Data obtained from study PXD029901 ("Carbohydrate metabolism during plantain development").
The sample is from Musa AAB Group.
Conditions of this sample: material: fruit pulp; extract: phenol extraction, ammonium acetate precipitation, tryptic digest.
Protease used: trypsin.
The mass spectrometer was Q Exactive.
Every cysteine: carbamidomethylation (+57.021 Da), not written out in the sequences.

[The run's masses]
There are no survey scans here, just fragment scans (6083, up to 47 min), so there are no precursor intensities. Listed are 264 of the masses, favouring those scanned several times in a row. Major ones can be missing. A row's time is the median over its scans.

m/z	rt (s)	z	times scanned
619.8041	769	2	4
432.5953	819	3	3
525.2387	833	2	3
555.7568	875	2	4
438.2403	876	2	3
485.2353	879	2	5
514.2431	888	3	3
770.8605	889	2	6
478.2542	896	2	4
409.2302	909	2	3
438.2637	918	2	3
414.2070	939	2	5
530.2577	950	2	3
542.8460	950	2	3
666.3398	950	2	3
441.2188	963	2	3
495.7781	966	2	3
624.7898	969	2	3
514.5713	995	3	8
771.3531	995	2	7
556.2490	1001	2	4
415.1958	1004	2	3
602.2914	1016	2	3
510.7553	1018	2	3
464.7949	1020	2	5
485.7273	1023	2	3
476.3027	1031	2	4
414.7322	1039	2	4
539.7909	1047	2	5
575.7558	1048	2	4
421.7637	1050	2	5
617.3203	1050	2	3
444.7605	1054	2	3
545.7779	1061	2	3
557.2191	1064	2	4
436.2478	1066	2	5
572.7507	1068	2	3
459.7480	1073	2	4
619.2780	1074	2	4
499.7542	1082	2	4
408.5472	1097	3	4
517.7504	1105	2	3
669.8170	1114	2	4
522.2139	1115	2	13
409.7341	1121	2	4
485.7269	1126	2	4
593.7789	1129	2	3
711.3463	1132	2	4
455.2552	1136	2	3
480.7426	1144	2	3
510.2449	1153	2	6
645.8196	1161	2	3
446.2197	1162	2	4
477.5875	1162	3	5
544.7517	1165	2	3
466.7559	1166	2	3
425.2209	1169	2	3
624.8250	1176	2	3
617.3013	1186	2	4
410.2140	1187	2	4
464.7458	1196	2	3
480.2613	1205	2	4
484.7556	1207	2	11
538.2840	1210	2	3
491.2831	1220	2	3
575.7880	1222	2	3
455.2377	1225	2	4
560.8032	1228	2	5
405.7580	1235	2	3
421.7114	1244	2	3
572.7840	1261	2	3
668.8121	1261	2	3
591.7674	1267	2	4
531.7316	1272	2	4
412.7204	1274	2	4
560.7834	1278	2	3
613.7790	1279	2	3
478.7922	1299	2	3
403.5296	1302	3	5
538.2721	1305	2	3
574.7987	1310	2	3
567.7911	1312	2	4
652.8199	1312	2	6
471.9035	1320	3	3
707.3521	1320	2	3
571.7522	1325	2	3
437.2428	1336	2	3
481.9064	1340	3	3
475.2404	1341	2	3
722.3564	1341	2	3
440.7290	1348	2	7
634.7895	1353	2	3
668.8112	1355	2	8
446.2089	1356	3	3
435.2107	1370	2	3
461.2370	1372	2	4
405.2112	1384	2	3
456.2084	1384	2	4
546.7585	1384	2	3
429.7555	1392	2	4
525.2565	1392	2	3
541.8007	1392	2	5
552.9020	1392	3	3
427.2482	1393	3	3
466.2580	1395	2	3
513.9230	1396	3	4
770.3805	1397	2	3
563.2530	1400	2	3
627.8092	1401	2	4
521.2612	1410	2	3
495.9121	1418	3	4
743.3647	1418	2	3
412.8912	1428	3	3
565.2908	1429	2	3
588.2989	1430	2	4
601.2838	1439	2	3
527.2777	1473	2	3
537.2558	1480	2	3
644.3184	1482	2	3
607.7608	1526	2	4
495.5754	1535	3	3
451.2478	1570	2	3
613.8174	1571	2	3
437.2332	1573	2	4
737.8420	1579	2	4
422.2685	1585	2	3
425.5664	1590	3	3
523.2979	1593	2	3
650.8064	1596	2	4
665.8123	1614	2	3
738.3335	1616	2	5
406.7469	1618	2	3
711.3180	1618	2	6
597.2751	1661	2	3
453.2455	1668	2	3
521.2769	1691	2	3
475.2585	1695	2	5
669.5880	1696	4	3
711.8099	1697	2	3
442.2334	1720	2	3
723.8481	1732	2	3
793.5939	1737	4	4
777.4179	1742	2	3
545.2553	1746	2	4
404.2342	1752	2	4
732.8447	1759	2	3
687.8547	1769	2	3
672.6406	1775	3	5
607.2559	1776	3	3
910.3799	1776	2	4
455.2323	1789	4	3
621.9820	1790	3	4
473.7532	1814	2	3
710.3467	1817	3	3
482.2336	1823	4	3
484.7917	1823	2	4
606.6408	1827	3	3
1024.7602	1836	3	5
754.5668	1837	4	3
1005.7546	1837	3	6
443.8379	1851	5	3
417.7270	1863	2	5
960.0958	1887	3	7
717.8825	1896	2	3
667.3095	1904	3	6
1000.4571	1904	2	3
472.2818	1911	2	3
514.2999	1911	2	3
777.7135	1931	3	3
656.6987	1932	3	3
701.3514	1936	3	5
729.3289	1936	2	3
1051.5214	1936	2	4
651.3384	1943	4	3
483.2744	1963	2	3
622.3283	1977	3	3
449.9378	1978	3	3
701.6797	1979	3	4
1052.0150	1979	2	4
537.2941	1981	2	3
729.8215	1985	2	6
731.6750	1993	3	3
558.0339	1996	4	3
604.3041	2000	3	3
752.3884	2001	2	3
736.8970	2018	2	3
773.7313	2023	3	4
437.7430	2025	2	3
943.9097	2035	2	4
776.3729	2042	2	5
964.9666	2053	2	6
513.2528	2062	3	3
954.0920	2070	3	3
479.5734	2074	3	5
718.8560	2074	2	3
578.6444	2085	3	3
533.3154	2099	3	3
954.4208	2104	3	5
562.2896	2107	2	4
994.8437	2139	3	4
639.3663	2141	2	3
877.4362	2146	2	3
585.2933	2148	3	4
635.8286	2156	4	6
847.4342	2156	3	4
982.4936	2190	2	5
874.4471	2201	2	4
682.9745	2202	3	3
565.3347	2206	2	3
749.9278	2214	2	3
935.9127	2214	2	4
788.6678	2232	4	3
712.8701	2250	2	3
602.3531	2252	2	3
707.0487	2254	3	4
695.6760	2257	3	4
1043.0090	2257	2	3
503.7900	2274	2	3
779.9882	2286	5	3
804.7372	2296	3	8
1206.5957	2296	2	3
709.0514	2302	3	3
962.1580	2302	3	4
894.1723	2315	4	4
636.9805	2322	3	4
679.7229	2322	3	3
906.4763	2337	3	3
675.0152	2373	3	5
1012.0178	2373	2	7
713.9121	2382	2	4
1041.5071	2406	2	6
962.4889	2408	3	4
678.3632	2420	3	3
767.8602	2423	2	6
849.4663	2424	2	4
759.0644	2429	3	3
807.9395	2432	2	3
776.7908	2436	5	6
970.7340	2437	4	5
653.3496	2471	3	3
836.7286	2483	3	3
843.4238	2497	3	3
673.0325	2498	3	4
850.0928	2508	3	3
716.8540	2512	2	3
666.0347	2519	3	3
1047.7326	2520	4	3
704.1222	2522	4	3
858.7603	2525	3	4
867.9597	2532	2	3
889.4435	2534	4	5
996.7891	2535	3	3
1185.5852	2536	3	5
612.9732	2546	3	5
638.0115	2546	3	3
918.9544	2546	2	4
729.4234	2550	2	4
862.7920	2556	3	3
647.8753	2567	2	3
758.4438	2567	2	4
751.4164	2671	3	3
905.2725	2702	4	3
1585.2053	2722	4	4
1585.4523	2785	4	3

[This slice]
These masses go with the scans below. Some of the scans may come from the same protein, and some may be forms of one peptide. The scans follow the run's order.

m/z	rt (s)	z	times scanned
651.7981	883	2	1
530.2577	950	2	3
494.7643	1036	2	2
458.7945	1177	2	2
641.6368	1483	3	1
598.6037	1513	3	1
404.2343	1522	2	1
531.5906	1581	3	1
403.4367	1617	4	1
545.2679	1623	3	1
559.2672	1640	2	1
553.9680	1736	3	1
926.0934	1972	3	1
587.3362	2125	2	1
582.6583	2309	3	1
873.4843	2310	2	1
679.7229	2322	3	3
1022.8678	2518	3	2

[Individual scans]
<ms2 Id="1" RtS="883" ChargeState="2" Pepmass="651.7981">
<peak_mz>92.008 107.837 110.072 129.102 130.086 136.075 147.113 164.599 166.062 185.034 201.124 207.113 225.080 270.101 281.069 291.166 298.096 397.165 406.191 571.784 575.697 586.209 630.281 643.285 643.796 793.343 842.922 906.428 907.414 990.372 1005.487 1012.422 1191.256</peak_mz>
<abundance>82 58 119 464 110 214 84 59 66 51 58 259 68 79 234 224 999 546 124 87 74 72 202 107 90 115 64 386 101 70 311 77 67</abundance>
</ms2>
Match: CHVLYSHDGSK
Chance of being right: 99%
Alternatives: none in contention
Ions assigned: 110.072 -> immonium H, 129.102 -> y(1)-18, 130.086 -> y(1)-17, 136.075 -> immonium Y, 147.113 -> y(1), 270.101 -> a(2), 291.166 -> y(3), 298.096 -> b(2), 397.165 -> b(3), 406.191 -> y(4), 571.784 -> y(10)^2+, 630.281 -> y(6), 643.285 -> precursor-17^2+, 793.343 -> y(7), 906.428 -> y(8), 1005.487 -> y(9), 1012.422 -> b(8)

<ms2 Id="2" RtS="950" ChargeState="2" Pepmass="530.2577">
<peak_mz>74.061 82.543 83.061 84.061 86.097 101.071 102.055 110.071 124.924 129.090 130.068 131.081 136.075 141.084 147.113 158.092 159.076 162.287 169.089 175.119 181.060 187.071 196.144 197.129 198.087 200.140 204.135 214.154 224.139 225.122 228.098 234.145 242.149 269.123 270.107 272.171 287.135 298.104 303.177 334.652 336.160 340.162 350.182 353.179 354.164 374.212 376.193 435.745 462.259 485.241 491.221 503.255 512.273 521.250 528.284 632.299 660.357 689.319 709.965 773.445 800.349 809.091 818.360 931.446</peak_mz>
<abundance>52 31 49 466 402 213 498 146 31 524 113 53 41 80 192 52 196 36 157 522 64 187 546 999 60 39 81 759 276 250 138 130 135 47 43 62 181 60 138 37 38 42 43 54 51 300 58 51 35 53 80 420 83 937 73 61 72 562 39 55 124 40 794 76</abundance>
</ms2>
Match: QIEGEEAQR
Chance of being right: 99%
Alternatives: none in contention
Ions assigned: 86.097 -> immonium L/I, 101.071 -> a(1), 102.055 -> immonium E, 158.092 -> y(1)-17, 159.076 -> int(EG-28), 175.119 -> y(1), 187.071 -> int(EG), 214.154 -> a(2), 224.139 -> b(2)-18, 225.122 -> b(2)-17, 242.149 -> b(2), 303.177 -> y(2), 336.160 -> y(6)-18^2+, 353.179 -> b(3)-18, 354.164 -> b(3)-17, 374.212 -> y(3), 485.241 -> y(4)-18, 503.255 -> y(4), 521.250 -> precursor-18^2+, 632.299 -> y(5), 689.319 -> y(6), 800.349 -> y(7)-18, 818.360 -> y(7), 931.446 -> y(8)

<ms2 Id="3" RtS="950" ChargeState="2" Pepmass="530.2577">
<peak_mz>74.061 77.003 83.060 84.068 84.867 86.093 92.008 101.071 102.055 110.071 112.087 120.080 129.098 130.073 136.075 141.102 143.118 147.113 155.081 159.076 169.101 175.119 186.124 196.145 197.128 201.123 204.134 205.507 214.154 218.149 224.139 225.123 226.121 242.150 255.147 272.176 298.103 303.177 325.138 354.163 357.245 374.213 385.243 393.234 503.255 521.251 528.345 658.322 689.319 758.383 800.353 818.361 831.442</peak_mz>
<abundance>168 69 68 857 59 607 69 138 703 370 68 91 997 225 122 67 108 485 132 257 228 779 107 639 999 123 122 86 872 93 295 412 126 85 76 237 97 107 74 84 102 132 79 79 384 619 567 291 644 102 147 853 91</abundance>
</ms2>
Same precursor as scan 2 and at about the same time. Shared peaks include scan 2's b(2), y(1), y(2), y(3), y(4), y(6) and y(7).
Match: QIEGEEAQR
Chance of being right: 99%
Alternatives: none in contention
Ions assigned: 101.071 -> a(1), 102.055 -> immonium E, 112.087 -> immonium R-17, 175.119 -> y(1), 214.154 -> a(2), 224.139 -> b(2)-18, 225.123 -> b(2)-17, 242.150 -> b(2), 303.177 -> y(2), 354.163 -> b(3)-17, 374.213 -> y(3), 503.255 -> y(4), 521.251 -> precursor-18^2+, 689.319 -> y(6), 800.353 -> y(7)-18, 818.361 -> y(7)

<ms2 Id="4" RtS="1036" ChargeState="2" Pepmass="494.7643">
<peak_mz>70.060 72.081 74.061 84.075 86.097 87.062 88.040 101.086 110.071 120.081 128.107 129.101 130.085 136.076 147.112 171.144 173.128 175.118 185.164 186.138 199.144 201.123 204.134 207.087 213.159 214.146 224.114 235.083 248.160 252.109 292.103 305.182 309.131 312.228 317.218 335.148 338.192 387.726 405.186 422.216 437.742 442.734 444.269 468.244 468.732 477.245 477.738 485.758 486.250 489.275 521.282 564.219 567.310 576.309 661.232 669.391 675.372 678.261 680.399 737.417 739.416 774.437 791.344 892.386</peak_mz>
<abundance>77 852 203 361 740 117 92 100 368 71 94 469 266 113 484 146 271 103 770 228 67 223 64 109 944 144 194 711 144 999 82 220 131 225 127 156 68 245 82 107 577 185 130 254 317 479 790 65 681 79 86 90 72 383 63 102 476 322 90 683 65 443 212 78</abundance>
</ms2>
Match: NHGLVYGTK
Chance of being right: 99%
Alternatives: none in contention
Ions assigned: 72.081 -> immonium V, 74.061 -> immonium T, 86.097 -> immonium L/I, 110.071 -> immonium H, 129.101 -> y(1)-18, 130.085 -> y(1)-17, 136.076 -> immonium Y, 147.112 -> y(1), 185.164 -> int(LV-28), 213.159 -> int(LV), 224.114 -> a(2), 235.083 -> b(2)-17, 248.160 -> y(2), 252.109 -> b(2), 292.103 -> b(3)-17, 305.182 -> y(3), 309.131 -> b(3), 405.186 -> b(4)-17, 422.216 -> b(4), 437.742 -> y(8)^2+, 468.244 -> y(4), 485.758 -> precursor-18^2+, 486.250 -> precursor-17^2+, 521.282 -> b(5), 567.310 -> y(5), 680.399 -> y(6), 737.417 -> y(7)

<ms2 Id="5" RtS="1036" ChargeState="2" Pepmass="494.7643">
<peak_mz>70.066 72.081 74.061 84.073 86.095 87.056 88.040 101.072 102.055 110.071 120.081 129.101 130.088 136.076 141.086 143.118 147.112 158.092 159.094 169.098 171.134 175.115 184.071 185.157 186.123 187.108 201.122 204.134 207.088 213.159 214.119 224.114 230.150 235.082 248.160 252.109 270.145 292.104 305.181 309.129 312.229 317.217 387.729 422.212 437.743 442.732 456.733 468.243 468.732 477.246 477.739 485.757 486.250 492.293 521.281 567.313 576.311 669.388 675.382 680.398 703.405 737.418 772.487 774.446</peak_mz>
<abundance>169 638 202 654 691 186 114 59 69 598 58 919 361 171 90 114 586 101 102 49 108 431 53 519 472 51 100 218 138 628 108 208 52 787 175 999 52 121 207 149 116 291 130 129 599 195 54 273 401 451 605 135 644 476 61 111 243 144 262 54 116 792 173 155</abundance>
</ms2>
Same precursor as scan 4 and at about the same time. The peaks in common include scan 4's y(1), y(2), y(3), y(4), y(5), y(6), y(7) and y(8)^2+.
Match: NHGLVYGTK
Chance of being right: 99%
Alternatives: none in contention
Ions assigned: 72.081 -> immonium V, 74.061 -> immonium T, 86.095 -> immonium L/I, 87.056 -> a(1), 110.071 -> immonium H, 129.101 -> y(1)-18, 130.088 -> y(1)-17, 136.076 -> immonium Y, 147.112 -> y(1), 213.159 -> int(LV), 224.114 -> a(2), 230.150 -> y(2)-18, 235.082 -> b(2)-17, 248.160 -> y(2), 252.109 -> b(2), 292.104 -> b(3)-17, 305.181 -> y(3), 309.129 -> b(3), 422.212 -> b(4), 437.743 -> y(8)^2+, 468.243 -> y(4), 485.757 -> precursor-18^2+, 486.250 -> precursor-17^2+, 521.281 -> b(5), 567.313 -> y(5), 680.398 -> y(6), 737.418 -> y(7)

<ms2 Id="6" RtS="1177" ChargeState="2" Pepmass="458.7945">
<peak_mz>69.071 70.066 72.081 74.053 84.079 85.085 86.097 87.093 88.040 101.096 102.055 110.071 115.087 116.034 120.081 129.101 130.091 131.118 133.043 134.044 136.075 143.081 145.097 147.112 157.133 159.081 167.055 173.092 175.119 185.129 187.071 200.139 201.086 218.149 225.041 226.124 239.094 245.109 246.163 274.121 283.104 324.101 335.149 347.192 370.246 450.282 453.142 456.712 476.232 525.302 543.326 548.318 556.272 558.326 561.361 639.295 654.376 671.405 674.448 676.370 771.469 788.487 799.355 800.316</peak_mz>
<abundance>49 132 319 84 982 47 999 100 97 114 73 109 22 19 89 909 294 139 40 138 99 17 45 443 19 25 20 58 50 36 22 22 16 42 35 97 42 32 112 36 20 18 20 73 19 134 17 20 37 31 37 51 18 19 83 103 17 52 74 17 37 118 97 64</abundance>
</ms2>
Match: KNITTLVK
Chance of being right: 99%
Alternatives: none in contention
Ions assigned: 72.081 -> immonium V, 86.097 -> immonium L/I, 129.101 -> y(1)-18, 147.112 -> y(1), 450.282 -> precursor-17^2+, 558.326 -> b(5), 561.361 -> y(5), 654.376 -> b(6)-17, 671.405 -> b(6), 674.448 -> y(6), 771.469 -> y(7)-17, 788.487 -> y(7)

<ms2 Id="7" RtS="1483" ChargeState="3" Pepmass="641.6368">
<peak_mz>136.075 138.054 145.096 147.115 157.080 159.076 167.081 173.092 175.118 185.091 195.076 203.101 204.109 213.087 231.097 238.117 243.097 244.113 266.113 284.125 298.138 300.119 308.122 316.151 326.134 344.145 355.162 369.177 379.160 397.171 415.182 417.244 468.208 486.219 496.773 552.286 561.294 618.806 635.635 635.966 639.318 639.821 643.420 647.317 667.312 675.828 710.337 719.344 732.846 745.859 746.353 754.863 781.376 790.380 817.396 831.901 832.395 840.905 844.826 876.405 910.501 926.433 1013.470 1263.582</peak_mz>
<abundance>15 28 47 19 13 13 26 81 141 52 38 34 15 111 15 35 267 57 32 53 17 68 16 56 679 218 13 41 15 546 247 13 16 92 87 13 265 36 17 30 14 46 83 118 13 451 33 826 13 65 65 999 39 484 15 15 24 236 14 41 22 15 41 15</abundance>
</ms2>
Match: [Acetyl]-AETAASGGDEGGAPHRLER
Chance of being right: 99%
Alternatives: none in contention
Ions assigned: 145.096 -> int(TA-28), 159.076 -> int(AS), 173.092 -> int(TA), 175.118 -> y(1), 203.101 -> int(ET-28), 213.087 -> int(ET-18), 231.097 -> int(ET), 243.097 -> b(2), 316.151 -> a(3), 326.134 -> b(3)-18, 344.145 -> b(3), 397.171 -> b(4)-18, 415.182 -> b(4), 417.244 -> y(3), 468.208 -> b(5)-18, 486.219 -> b(5), 496.773 -> y(9)^2+, 552.286 -> y(10)-18^2+, 561.294 -> y(10)^2+, 618.806 -> y(11)^2+, 635.635 -> precursor-18^3+, 635.966 -> precursor-17^3+, 647.317 -> y(12)^2+, 667.312 -> y(13)-17^2+, 675.828 -> y(13)^2+, 710.337 -> y(14)-18^2+, 719.344 -> y(14)^2+, 745.859 -> y(15)-18^2+, 746.353 -> y(15)-17^2+, 754.863 -> y(15)^2+, 781.376 -> y(16)-18^2+, 790.380 -> y(16)^2+, 831.901 -> y(17)-18^2+, 832.395 -> y(17)-17^2+, 840.905 -> y(17)^2+

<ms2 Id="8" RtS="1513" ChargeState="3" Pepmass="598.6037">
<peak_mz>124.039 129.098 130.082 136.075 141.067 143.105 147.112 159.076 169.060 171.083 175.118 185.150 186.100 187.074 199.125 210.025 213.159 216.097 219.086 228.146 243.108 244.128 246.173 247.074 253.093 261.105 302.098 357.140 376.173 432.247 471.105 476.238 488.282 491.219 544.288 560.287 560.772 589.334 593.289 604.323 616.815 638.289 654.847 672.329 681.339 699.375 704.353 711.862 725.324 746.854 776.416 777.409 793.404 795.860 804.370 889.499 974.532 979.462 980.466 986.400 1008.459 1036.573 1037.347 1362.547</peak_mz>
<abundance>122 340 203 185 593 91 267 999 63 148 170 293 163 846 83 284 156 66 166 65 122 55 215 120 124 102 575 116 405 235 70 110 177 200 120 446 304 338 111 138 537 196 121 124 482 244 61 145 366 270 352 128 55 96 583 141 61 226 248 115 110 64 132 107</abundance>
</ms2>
Match: GEDMELGRDSDTGGQVK
Chance of being right: 99%
Alternatives: none in contention
Ions assigned: 147.112 -> y(1), 159.076 -> a(2), 169.060 -> b(2)-18, 187.074 -> b(2), 216.097 -> int(TGG), 243.108 -> int(GGQ), 302.098 -> b(3), 488.282 -> y(5), 589.334 -> y(6), 616.815 -> y(12)^2+, 672.329 -> y(13)-18^2+, 681.339 -> y(13)^2+, 704.353 -> y(7), 746.854 -> y(14)^2+, 795.860 -> y(15)-17^2+, 804.370 -> y(15)^2+, 986.400 -> b(9)-17

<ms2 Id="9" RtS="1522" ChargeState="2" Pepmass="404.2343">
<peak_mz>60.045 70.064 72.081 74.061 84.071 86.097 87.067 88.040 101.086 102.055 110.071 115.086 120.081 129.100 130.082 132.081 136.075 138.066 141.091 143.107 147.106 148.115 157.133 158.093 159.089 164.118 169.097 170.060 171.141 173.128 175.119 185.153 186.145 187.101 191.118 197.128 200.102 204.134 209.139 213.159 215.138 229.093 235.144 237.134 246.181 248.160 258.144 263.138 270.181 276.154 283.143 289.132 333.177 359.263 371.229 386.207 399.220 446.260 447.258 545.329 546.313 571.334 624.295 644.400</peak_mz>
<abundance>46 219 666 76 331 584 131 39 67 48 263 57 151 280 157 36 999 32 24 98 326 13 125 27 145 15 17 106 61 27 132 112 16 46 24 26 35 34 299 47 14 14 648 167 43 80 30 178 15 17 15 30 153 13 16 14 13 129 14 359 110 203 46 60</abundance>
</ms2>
Match: YVVLGEK
Chance of being right: 95%
Alternatives: none in contention
Ions assigned: 72.081 -> immonium V, 86.097 -> immonium L/I, 102.055 -> immonium E, 136.075 -> immonium Y, 213.159 -> int(VL), 235.144 -> a(2), 258.144 -> y(2)-18, 263.138 -> b(2), 270.181 -> int(VLG), 276.154 -> y(2), 333.177 -> y(3), 446.260 -> y(4), 545.329 -> y(5), 644.400 -> y(6)

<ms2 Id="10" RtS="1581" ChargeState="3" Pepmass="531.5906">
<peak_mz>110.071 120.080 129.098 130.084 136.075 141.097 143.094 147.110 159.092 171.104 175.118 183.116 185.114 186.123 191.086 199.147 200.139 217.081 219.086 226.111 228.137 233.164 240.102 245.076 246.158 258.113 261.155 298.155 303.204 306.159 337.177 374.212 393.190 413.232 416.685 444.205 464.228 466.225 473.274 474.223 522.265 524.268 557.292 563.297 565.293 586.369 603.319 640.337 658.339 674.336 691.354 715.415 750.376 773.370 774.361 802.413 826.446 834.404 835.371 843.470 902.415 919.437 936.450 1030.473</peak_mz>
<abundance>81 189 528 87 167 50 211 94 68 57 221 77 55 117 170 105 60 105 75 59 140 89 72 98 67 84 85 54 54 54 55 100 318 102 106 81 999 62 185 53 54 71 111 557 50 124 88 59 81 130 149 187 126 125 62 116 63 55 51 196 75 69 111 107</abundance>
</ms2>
Match: GKEELTDEQVASMR
Chance of being right: 99%
Alternatives: none in contention
Ions assigned: 175.118 -> y(1), 186.123 -> b(2), 306.159 -> y(2), 337.177 -> y(6)-18^2+, 393.190 -> y(3), 444.205 -> b(4), 464.228 -> y(4), 557.292 -> b(5), 563.297 -> y(5), 640.337 -> b(6)-18, 658.339 -> b(6), 674.336 -> y(6)-17, 691.354 -> y(6), 773.370 -> b(7), 902.415 -> b(8), 1030.473 -> b(9)

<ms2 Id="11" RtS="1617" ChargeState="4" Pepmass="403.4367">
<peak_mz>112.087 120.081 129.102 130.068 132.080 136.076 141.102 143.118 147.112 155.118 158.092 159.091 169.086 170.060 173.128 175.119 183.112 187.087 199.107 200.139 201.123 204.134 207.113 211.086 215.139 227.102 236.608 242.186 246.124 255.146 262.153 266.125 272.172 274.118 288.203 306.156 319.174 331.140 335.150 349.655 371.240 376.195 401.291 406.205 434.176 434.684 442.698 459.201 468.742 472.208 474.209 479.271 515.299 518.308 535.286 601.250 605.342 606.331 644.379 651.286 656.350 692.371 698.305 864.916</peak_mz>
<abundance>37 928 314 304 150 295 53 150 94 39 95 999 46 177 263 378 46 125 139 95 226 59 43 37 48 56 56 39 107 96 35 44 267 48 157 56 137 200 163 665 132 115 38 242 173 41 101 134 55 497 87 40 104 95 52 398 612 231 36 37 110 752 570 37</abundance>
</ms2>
Match: NIHQFSWPEHCR
Chance of being right: 99%
Alternatives: none in contention
Ions assigned: 112.087 -> immonium R-17, 120.081 -> immonium F, 158.092 -> y(1)-17, 159.091 -> immonium W, 175.119 -> y(1), 199.107 -> int(PE-28), 200.139 -> a(2), 227.102 -> int(PE), 236.608 -> y(3)^2+, 246.124 -> int(SW-28), 266.125 -> int(HQ), 274.118 -> int(SW), 335.150 -> y(2), 349.655 -> y(5)^2+, 442.698 -> y(6)^2+, 472.208 -> y(3), 601.250 -> y(4), 698.305 -> y(5)
Another precursor seems to contribute: ISSFVPR (2+, m/z 403.23): 201.123 -> b(2), 272.172 -> y(2), 371.240 -> y(3), 518.308 -> y(4), 605.342 -> y(5), 692.371 -> y(6)

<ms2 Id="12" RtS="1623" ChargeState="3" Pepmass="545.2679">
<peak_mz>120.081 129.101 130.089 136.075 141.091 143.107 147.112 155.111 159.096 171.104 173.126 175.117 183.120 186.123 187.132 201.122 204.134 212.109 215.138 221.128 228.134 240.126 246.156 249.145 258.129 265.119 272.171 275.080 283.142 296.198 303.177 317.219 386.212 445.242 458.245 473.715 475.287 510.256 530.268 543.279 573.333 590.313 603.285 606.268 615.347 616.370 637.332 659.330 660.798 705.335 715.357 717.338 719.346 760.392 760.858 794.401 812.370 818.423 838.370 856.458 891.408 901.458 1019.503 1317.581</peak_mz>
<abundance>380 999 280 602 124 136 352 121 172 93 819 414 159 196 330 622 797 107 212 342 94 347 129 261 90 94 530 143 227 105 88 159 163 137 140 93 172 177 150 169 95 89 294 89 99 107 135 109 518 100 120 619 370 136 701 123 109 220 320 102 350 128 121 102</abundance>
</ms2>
Match: LSLDGEKGEDDSAIGK
Chance of being right: 99%
Alternatives: none in contention
Ions assigned: 129.101 -> y(1)-18, 147.112 -> y(1), 173.126 -> a(2), 186.123 -> y(2)-18, 201.122 -> b(2), 204.134 -> y(2), 296.198 -> b(3)-18, 317.219 -> y(3), 475.287 -> y(5), 510.256 -> y(10)^2+, 590.313 -> y(6), 603.285 -> y(12)^2+, 660.798 -> y(13)^2+, 705.335 -> y(7), 717.338 -> y(14)^2+, 760.858 -> y(15)^2+, 891.408 -> y(9), 1019.503 -> y(10), 1317.581 -> b(13)

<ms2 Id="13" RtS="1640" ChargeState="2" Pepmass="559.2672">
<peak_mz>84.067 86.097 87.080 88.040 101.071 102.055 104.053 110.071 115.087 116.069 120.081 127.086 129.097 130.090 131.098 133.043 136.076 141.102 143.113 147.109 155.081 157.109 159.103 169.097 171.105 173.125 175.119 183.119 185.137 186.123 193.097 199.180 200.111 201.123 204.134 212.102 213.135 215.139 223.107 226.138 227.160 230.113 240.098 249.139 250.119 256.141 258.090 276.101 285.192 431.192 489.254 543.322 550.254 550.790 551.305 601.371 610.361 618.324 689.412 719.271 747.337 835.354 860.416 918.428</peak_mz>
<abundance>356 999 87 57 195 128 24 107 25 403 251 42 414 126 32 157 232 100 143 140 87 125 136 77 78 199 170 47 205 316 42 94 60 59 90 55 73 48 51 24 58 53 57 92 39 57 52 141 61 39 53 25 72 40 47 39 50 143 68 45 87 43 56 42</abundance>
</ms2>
Match: QEIEEQWR
Chance of being right: 45%
Alternatives: none in contention
Ions assigned: 86.097 -> immonium L/I, 101.071 -> a(1), 102.055 -> immonium E, 157.109 -> y(1)-18, 175.119 -> y(1), 230.113 -> a(2), 240.098 -> b(2)-18, 489.254 -> y(3), 550.254 -> precursor-18^2+, 747.337 -> y(5), 860.416 -> y(6)

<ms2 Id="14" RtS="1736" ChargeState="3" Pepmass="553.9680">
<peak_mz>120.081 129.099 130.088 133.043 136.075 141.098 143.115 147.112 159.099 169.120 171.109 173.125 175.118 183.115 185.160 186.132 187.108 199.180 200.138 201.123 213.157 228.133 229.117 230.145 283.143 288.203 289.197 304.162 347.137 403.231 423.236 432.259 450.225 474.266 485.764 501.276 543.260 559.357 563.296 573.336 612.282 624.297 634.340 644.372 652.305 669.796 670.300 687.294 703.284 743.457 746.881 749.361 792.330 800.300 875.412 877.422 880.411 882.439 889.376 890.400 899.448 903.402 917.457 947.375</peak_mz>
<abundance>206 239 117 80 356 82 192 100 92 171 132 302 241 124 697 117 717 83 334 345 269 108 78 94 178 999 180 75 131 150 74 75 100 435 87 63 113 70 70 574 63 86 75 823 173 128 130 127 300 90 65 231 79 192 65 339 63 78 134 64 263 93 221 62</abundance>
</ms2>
Match: VLDKDSTGTVAVADLR
Chance of being right: 99%
Alternatives: none in contention
Ions assigned: 175.118 -> y(1), 213.157 -> b(2), 288.203 -> y(2), 403.231 -> y(3), 450.225 -> b(9)-18^2+, 474.266 -> y(4), 573.336 -> y(5), 644.372 -> y(6), 899.448 -> b(9)-18, 917.457 -> b(9)

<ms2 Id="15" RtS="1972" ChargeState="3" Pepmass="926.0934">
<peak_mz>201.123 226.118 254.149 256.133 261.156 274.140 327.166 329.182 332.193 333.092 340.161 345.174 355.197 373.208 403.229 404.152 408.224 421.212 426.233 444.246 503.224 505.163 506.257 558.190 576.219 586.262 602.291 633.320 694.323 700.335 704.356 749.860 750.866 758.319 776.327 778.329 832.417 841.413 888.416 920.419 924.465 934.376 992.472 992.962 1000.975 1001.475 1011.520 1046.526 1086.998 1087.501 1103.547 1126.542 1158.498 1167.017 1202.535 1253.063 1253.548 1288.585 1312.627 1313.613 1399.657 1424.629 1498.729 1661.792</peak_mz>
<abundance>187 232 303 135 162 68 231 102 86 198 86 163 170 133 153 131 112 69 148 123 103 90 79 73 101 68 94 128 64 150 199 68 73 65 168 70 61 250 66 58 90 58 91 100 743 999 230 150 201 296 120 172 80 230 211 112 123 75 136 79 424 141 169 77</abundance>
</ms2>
Match: VTATACGDPQNYVSWDGIHATEAANK
Chance of being right: 99%
Alternatives: none in contention
Ions assigned: 201.123 -> b(2), 226.118 -> int(PQ), 254.149 -> b(3)-18, 261.156 -> y(2), 274.140 -> int(TAT), 332.193 -> y(3), 340.161 -> int(PQN), 345.174 -> int(TATA), 355.197 -> b(4)-18, 373.208 -> b(4), 403.229 -> y(4), 421.212 -> y(8)^2+, 426.233 -> b(5)-18, 444.246 -> b(5), 503.224 -> int(PQNY), 586.262 -> b(6)-18, 602.291 -> int(PQNYV), 633.320 -> y(6), 700.335 -> y(13)^2+, 704.356 -> y(7), 758.319 -> b(8)-18, 776.327 -> b(8), 841.413 -> y(8), 888.416 -> y(16)^2+, 920.419 -> precursor-17^3+, 992.472 -> y(18)-17^2+, 1000.975 -> y(18)^2+, 1001.475 -> y(18)^2+ 13C, 1011.520 -> y(10), 1086.998 -> y(20)^2+, 1087.501 -> y(20)^2+ 13C, 1126.542 -> y(11), 1158.498 -> y(21)-17^2+, 1167.017 -> y(21)^2+, 1202.535 -> y(22)^2+, 1253.063 -> y(23)^2+, 1288.585 -> y(24)^2+, 1312.627 -> y(12), 1399.657 -> y(13), 1498.729 -> y(14), 1661.792 -> y(15)

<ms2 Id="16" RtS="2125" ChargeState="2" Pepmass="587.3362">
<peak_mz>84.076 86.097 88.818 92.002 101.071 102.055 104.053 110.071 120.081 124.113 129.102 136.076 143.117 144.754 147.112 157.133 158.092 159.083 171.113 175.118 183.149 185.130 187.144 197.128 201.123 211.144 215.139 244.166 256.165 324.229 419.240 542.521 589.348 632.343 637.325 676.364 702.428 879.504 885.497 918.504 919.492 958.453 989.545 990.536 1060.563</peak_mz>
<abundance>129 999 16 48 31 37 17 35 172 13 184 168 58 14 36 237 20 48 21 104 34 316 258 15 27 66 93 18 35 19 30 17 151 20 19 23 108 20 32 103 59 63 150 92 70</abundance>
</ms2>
Match: IAASELGILMR
Chance of being right: 99%
Alternatives: none in contention
Ions assigned: 86.097 -> immonium L/I, 102.055 -> immonium E, 104.053 -> immonium M, 143.117 -> int(LG-28), 157.133 -> a(2), 158.092 -> y(1)-17, 171.113 -> int(LG), 175.118 -> y(1), 185.130 -> b(2), 256.165 -> b(3), 419.240 -> y(3), 589.348 -> y(5), 702.428 -> y(6), 918.504 -> y(8), 989.545 -> y(9), 1060.563 -> y(10)

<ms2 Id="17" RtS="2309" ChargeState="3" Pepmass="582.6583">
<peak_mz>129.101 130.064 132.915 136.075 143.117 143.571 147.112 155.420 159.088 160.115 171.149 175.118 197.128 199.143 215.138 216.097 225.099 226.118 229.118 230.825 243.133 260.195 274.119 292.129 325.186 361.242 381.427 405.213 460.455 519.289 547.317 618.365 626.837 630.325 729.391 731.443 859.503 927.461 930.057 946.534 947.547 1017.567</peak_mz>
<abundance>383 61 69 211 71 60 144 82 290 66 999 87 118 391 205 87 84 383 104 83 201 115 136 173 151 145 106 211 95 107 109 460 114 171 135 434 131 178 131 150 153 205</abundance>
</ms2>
Match: QYLPQVASQIAWTIK
Chance of being right: 99%
Alternatives: none in contention
Ions assigned: 129.101 -> y(1)-18, 136.075 -> immonium Y, 147.112 -> y(1), 260.195 -> y(2), 274.119 -> b(2)-18, 292.129 -> b(2), 325.186 -> int(PQV), 361.242 -> y(3), 405.213 -> b(3), 547.317 -> y(4), 618.365 -> y(5), 630.325 -> b(5), 729.391 -> b(6), 731.443 -> y(6), 859.503 -> y(7), 946.534 -> y(8), 1017.567 -> y(9)

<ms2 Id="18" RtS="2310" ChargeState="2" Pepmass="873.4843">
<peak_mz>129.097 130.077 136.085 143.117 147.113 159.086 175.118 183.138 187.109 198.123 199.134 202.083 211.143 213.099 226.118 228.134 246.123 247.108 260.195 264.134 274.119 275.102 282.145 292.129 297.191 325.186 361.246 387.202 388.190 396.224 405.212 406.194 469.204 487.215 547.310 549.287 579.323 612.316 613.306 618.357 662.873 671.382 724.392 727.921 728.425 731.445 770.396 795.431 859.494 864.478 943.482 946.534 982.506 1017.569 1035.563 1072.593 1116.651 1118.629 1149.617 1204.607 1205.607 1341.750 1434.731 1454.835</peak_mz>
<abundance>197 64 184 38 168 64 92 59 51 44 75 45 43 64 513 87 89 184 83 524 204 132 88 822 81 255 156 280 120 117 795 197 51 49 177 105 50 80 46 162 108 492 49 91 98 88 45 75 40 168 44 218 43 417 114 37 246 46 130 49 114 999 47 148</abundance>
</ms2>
Same neutral mass as scan 17, at another charge and at about the same time. Recurring here: scan 17's y(1), y(2), y(3), y(5), y(6), y(7), y(8) and y(9).
Match: QYLPQVASQIAWTIK
Chance of being right: 99%
Alternatives: none in contention
Ions assigned: 147.113 -> y(1), 198.123 -> int(PQ-28), 211.143 -> int(LP), 226.118 -> int(PQ), 228.134 -> int(QV), 260.195 -> y(2), 264.134 -> a(2), 274.119 -> b(2)-18, 275.102 -> b(2)-17, 292.129 -> b(2), 325.186 -> int(PQV), 361.246 -> y(3), 387.202 -> b(3)-18, 388.190 -> b(3)-17, 396.224 -> int(PQVA), 405.212 -> b(3), 612.316 -> b(5)-18, 618.357 -> y(5), 662.873 -> y(12)-17^2+, 671.382 -> y(12)^2+, 727.921 -> y(13)^2+, 728.425 -> y(13)^2+ 13C, 731.445 -> y(6), 859.494 -> y(7), 864.478 -> precursor-18^2+, 946.534 -> y(8), 1017.569 -> y(9), 1116.651 -> y(10), 1341.750 -> y(12), 1454.835 -> y(13)

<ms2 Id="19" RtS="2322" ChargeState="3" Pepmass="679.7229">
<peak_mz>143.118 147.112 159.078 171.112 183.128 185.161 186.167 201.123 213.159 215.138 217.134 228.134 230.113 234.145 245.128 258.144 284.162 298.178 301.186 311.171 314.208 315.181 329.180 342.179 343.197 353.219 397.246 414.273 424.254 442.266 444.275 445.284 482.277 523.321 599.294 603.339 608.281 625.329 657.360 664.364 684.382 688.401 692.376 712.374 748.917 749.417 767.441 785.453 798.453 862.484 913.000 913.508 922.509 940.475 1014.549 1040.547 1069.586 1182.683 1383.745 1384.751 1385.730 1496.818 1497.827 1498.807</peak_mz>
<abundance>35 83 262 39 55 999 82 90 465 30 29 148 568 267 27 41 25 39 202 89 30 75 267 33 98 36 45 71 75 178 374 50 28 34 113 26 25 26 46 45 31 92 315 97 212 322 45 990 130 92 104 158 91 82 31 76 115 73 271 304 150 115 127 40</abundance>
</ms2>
Match: LVTGAVLGGSIFHPPFPLSK
Chance of being right: 99%
Alternatives: none in contention
Ions assigned: 143.118 -> int(AV-28), 147.112 -> y(1), 159.078 -> int(TG), 171.112 -> int(AV), 185.161 -> a(2), 186.167 -> a(2) 13C, 201.123 -> int(VT), 213.159 -> b(2), 217.134 -> int(PF-28), 228.134 -> int(GAV), 230.113 -> int(TGA), 234.145 -> y(2), 245.128 -> int(PF), 258.144 -> int(VTG), 298.178 -> int(PLS), 314.208 -> b(3), 329.180 -> int(VTGA), 342.179 -> int(PPF), 353.219 -> b(4)-18, 414.273 -> a(5), 424.254 -> b(5)-18, 442.266 -> b(5), 444.275 -> y(4), 523.321 -> b(6)-18, 688.401 -> y(6), 692.376 -> y(13)^2+, 748.917 -> y(14)^2+, 749.417 -> y(14)^2+ 13C, 767.441 -> y(7)-18, 785.453 -> y(7), 798.453 -> y(15)^2+, 862.484 -> y(17)^2+, 913.000 -> y(18)^2+, 913.508 -> y(18)^2+ 13C, 922.509 -> y(8), 1069.586 -> y(9), 1182.683 -> y(10), 1383.745 -> y(13), 1384.751 -> y(13) 13C, 1496.818 -> y(14), 1497.827 -> y(14) 13C

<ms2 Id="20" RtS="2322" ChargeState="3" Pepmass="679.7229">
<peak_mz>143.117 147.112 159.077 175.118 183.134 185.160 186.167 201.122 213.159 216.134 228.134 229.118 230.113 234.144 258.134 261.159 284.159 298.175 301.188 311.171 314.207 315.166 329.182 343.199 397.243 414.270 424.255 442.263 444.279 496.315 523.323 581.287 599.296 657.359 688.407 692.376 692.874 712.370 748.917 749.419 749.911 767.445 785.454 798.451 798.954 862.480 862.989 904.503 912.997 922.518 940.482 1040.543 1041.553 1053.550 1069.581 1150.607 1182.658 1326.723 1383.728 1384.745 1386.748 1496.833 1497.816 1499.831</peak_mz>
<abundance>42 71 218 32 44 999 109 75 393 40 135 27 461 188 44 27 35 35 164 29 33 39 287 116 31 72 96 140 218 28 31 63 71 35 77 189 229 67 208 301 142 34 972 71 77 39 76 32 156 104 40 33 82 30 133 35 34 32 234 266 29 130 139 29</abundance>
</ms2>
The same precursor as scan 19 and at about the same time. Recurring here: scan 19's y(10), y(13), y(13)^2+, y(14), y(14)^2+, y(15)^2+, y(17)^2+ and y(18)^2+.
Match: LVTGAVLGGSIFHPPFPLSK
Chance of being right: 99%
Alternatives: none in contention
Ions assigned: 147.112 -> y(1), 159.077 -> int(TG), 201.122 -> int(VT), 213.159 -> b(2), 216.134 -> y(2)-18, 228.134 -> int(GAV), 230.113 -> int(TGA), 234.144 -> y(2), 261.159 -> int(IF), 298.175 -> int(PLS), 314.207 -> b(3), 315.166 -> int(LGGS), 329.182 -> int(VTGA), 414.270 -> a(5), 424.255 -> b(5)-18, 442.263 -> b(5), 444.279 -> y(4), 523.323 -> b(6)-18, 688.407 -> y(6), 692.376 -> y(13)^2+, 692.874 -> y(13)^2+ 13C, 748.917 -> y(14)^2+, 749.419 -> y(14)^2+ 13C, 767.445 -> y(7)-18, 785.454 -> y(7), 798.451 -> y(15)^2+, 798.954 -> y(15)^2+ 13C, 862.480 -> y(17)^2+, 862.989 -> y(17)^2+ 13C, 904.503 -> y(8)-18, 912.997 -> y(18)^2+, 922.518 -> y(8), 1069.581 -> y(9), 1182.658 -> y(10), 1326.723 -> y(12), 1383.728 -> y(13), 1496.833 -> y(14)

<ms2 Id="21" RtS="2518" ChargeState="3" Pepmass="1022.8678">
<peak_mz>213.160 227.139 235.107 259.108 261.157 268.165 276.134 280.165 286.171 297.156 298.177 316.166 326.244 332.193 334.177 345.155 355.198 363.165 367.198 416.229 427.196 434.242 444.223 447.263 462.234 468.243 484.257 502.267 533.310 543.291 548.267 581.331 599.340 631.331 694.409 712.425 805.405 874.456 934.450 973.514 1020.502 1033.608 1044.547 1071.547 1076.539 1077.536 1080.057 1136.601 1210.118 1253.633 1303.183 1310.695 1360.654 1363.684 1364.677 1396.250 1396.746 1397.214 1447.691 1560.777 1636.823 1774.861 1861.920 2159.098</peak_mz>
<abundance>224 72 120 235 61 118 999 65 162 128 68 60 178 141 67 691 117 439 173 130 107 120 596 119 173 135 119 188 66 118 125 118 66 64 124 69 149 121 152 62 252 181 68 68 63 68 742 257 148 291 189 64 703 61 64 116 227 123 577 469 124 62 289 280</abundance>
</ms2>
Match: FQSVVSFLPTVSTILSPETVEKESEAGGK
Chance of being right: 99%
Alternatives: none in contention
Ions assigned: 235.107 -> int(SF), 259.108 -> b(2)-17, 261.157 -> y(3), 276.134 -> b(2), 280.165 -> int(PTV-18), 298.177 -> int(PTV), 316.166 -> int(VSF-18), 332.193 -> y(4), 334.177 -> int(VSF), 345.155 -> b(3)-18, 363.165 -> b(3), 434.242 -> a(4), 444.223 -> b(4)-18, 447.263 -> int(VSFL), 462.234 -> b(4), 543.291 -> b(5)-18, 548.267 -> y(6), 599.340 -> int(PTVSTI), 805.405 -> y(8), 934.450 -> y(9), 1071.547 -> y(21)-17^2+, 1080.057 -> y(21)^2+, 1136.601 -> y(22)^2+, 1210.118 -> y(23)^2+, 1253.633 -> y(24)^2+, 1303.183 -> y(25)^2+, 1360.654 -> y(13), 1396.250 -> y(27)^2+, 1396.746 -> y(27)^2+ 13C, 1447.691 -> y(14), 1560.777 -> y(15), 1861.920 -> y(18), 2159.098 -> y(21)

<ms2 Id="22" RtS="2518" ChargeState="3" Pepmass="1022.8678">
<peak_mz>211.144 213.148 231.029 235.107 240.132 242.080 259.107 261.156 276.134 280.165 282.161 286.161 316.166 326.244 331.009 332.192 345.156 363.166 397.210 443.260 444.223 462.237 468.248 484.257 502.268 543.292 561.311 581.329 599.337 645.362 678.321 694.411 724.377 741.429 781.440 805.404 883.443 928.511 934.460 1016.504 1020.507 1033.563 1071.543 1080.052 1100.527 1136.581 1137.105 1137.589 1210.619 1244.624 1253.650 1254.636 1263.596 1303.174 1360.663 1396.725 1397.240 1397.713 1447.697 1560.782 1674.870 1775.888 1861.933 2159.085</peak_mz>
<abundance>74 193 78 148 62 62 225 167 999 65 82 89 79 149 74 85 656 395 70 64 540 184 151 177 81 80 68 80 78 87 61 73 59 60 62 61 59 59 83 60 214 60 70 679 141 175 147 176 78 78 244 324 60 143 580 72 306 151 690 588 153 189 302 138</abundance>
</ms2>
Same precursor as scan 21 and at about the same time. Recurring here: that scan's y(14), y(15), y(18), y(21), y(21)^2+, y(22)^2+, y(24)^2+ and y(25)^2+.
Match: FQSVVSFLPTVSTILSPETVEKESEAGGK
Chance of being right: 99%
Alternatives: none in contention
Ions assigned: 211.144 -> int(LP), 235.107 -> int(SF), 259.107 -> b(2)-17, 261.156 -> y(3), 276.134 -> b(2), 332.192 -> y(4), 345.156 -> b(3)-18, 363.166 -> b(3), 444.223 -> b(4)-18, 462.237 -> b(4), 543.292 -> b(5)-18, 561.311 -> b(5), 599.337 -> int(PTVSTI), 805.404 -> y(8), 934.460 -> y(9), 1016.504 -> y(10)-17, 1071.543 -> y(21)-17^2+, 1080.052 -> y(21)^2+, 1136.581 -> y(22)^2+, 1244.624 -> y(24)-18^2+, 1253.650 -> y(24)^2+, 1263.596 -> y(12), 1303.174 -> y(25)^2+, 1360.663 -> y(13), 1447.697 -> y(14), 1560.782 -> y(15), 1861.933 -> y(18), 2159.085 -> y(21)

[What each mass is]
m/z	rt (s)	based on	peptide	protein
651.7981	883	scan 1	CHVLYSHDGSK	Sucrose-phosphate synthase (A0A804KMQ3)
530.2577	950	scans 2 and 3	QIEGEEAQR	Sucrose-phosphate synthase (A0A804KMQ3)
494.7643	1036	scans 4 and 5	NHGLVYGTK	ABC transporter transmembrane region (A0A9E7HZY3)
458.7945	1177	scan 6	KNITTLVK	Sucrose-phosphate synthase (A0A804KMQ3)
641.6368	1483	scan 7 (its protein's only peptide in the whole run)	[Acetyl]-AETAASGGDEGGAPHRLER	eIF-(iso)4F 25 kDa subunit (A0A1X9I7S0) (rests on one peptide)
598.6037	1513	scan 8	GEDMELGRDSDTGGQVK	Sucrose-phosphate synthase (A0A804KMQ3)
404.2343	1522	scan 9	YVVLGEK	ATP synthase subunit gamma, mitochondrial (A0A804KGR8)
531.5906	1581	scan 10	GKEELTDEQVASMR	(wild Malaysian banana) hypothetical protein (A0A804IL42)
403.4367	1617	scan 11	NIHQFSWPEHCR	Sucrose-phosphate synthase (A0A804KMQ3)
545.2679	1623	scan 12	LSLDGEKGEDDSAIGK	Sucrose-phosphate synthase (A0A804KMQ3)
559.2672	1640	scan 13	QEIEEQWR (only a guess)	Sucrose-phosphate synthase (A0A804KMQ3), if the peptide is right
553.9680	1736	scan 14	VLDKDSTGTVAVADLR	(wild Malaysian banana) hypothetical protein (A0A804IL42)
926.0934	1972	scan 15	VTATACGDPQNYVSWDGIHATEAANK	ABC transporter transmembrane region (A0A9E7HZY3)
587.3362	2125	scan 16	IAASELGILMR	(wild Malaysian banana) hypothetical protein (A0A804IL42)
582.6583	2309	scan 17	QYLPQVASQIAWTIK	ABC transporter transmembrane region (A0A9E7HZY3)
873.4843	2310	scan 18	QYLPQVASQIAWTIK	ABC transporter transmembrane region (A0A9E7HZY3)
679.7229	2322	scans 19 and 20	LVTGAVLGGSIFHPPFPLSK	ABC transporter transmembrane region (A0A9E7HZY3)
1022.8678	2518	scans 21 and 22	FQSVVSFLPTVSTILSPETVEKESEAGGK	ATP synthase subunit gamma, mitochondrial (A0A804KGR8)

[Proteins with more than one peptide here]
- Scans 1, 2, 3, 6, 8, 11 and 12: 6 peptides of Sucrose-phosphate synthase (GSMUA_241650.1, A0A804KMQ3, Musa acuminata). These scans cover residues 91-99, 179-195, 488-495, 647-658, 705-720 and 945-955 of its 1061 residues. Scan 13 may belong here too.
- Scans 4, 5, 15, 17, 18, 19 and 20: 4 peptides of ABC transporter transmembrane region (MUK42_14572, A0A9E7HZY3, Musa troglodytarum). These scans cover residues 200-214, 303-311 and 340-385 of its 3439 residues.
- Scans 9, 21 and 22: 2 peptides of ATP synthase subunit gamma, mitochondrial (GSMUA_225190.1, A0A804KGR8, Musa acuminata). These scans cover residues 145-151 and 204-232 of its 324 residues.
- Scans 10, 14 and 16: 3 peptides of (wild Malaysian banana) hypothetical protein (GSMUA_110100.1, A0A804IL42, Musa acuminata). These scans cover residues 2-15, 29-39 and 91-106 of its 148 residues.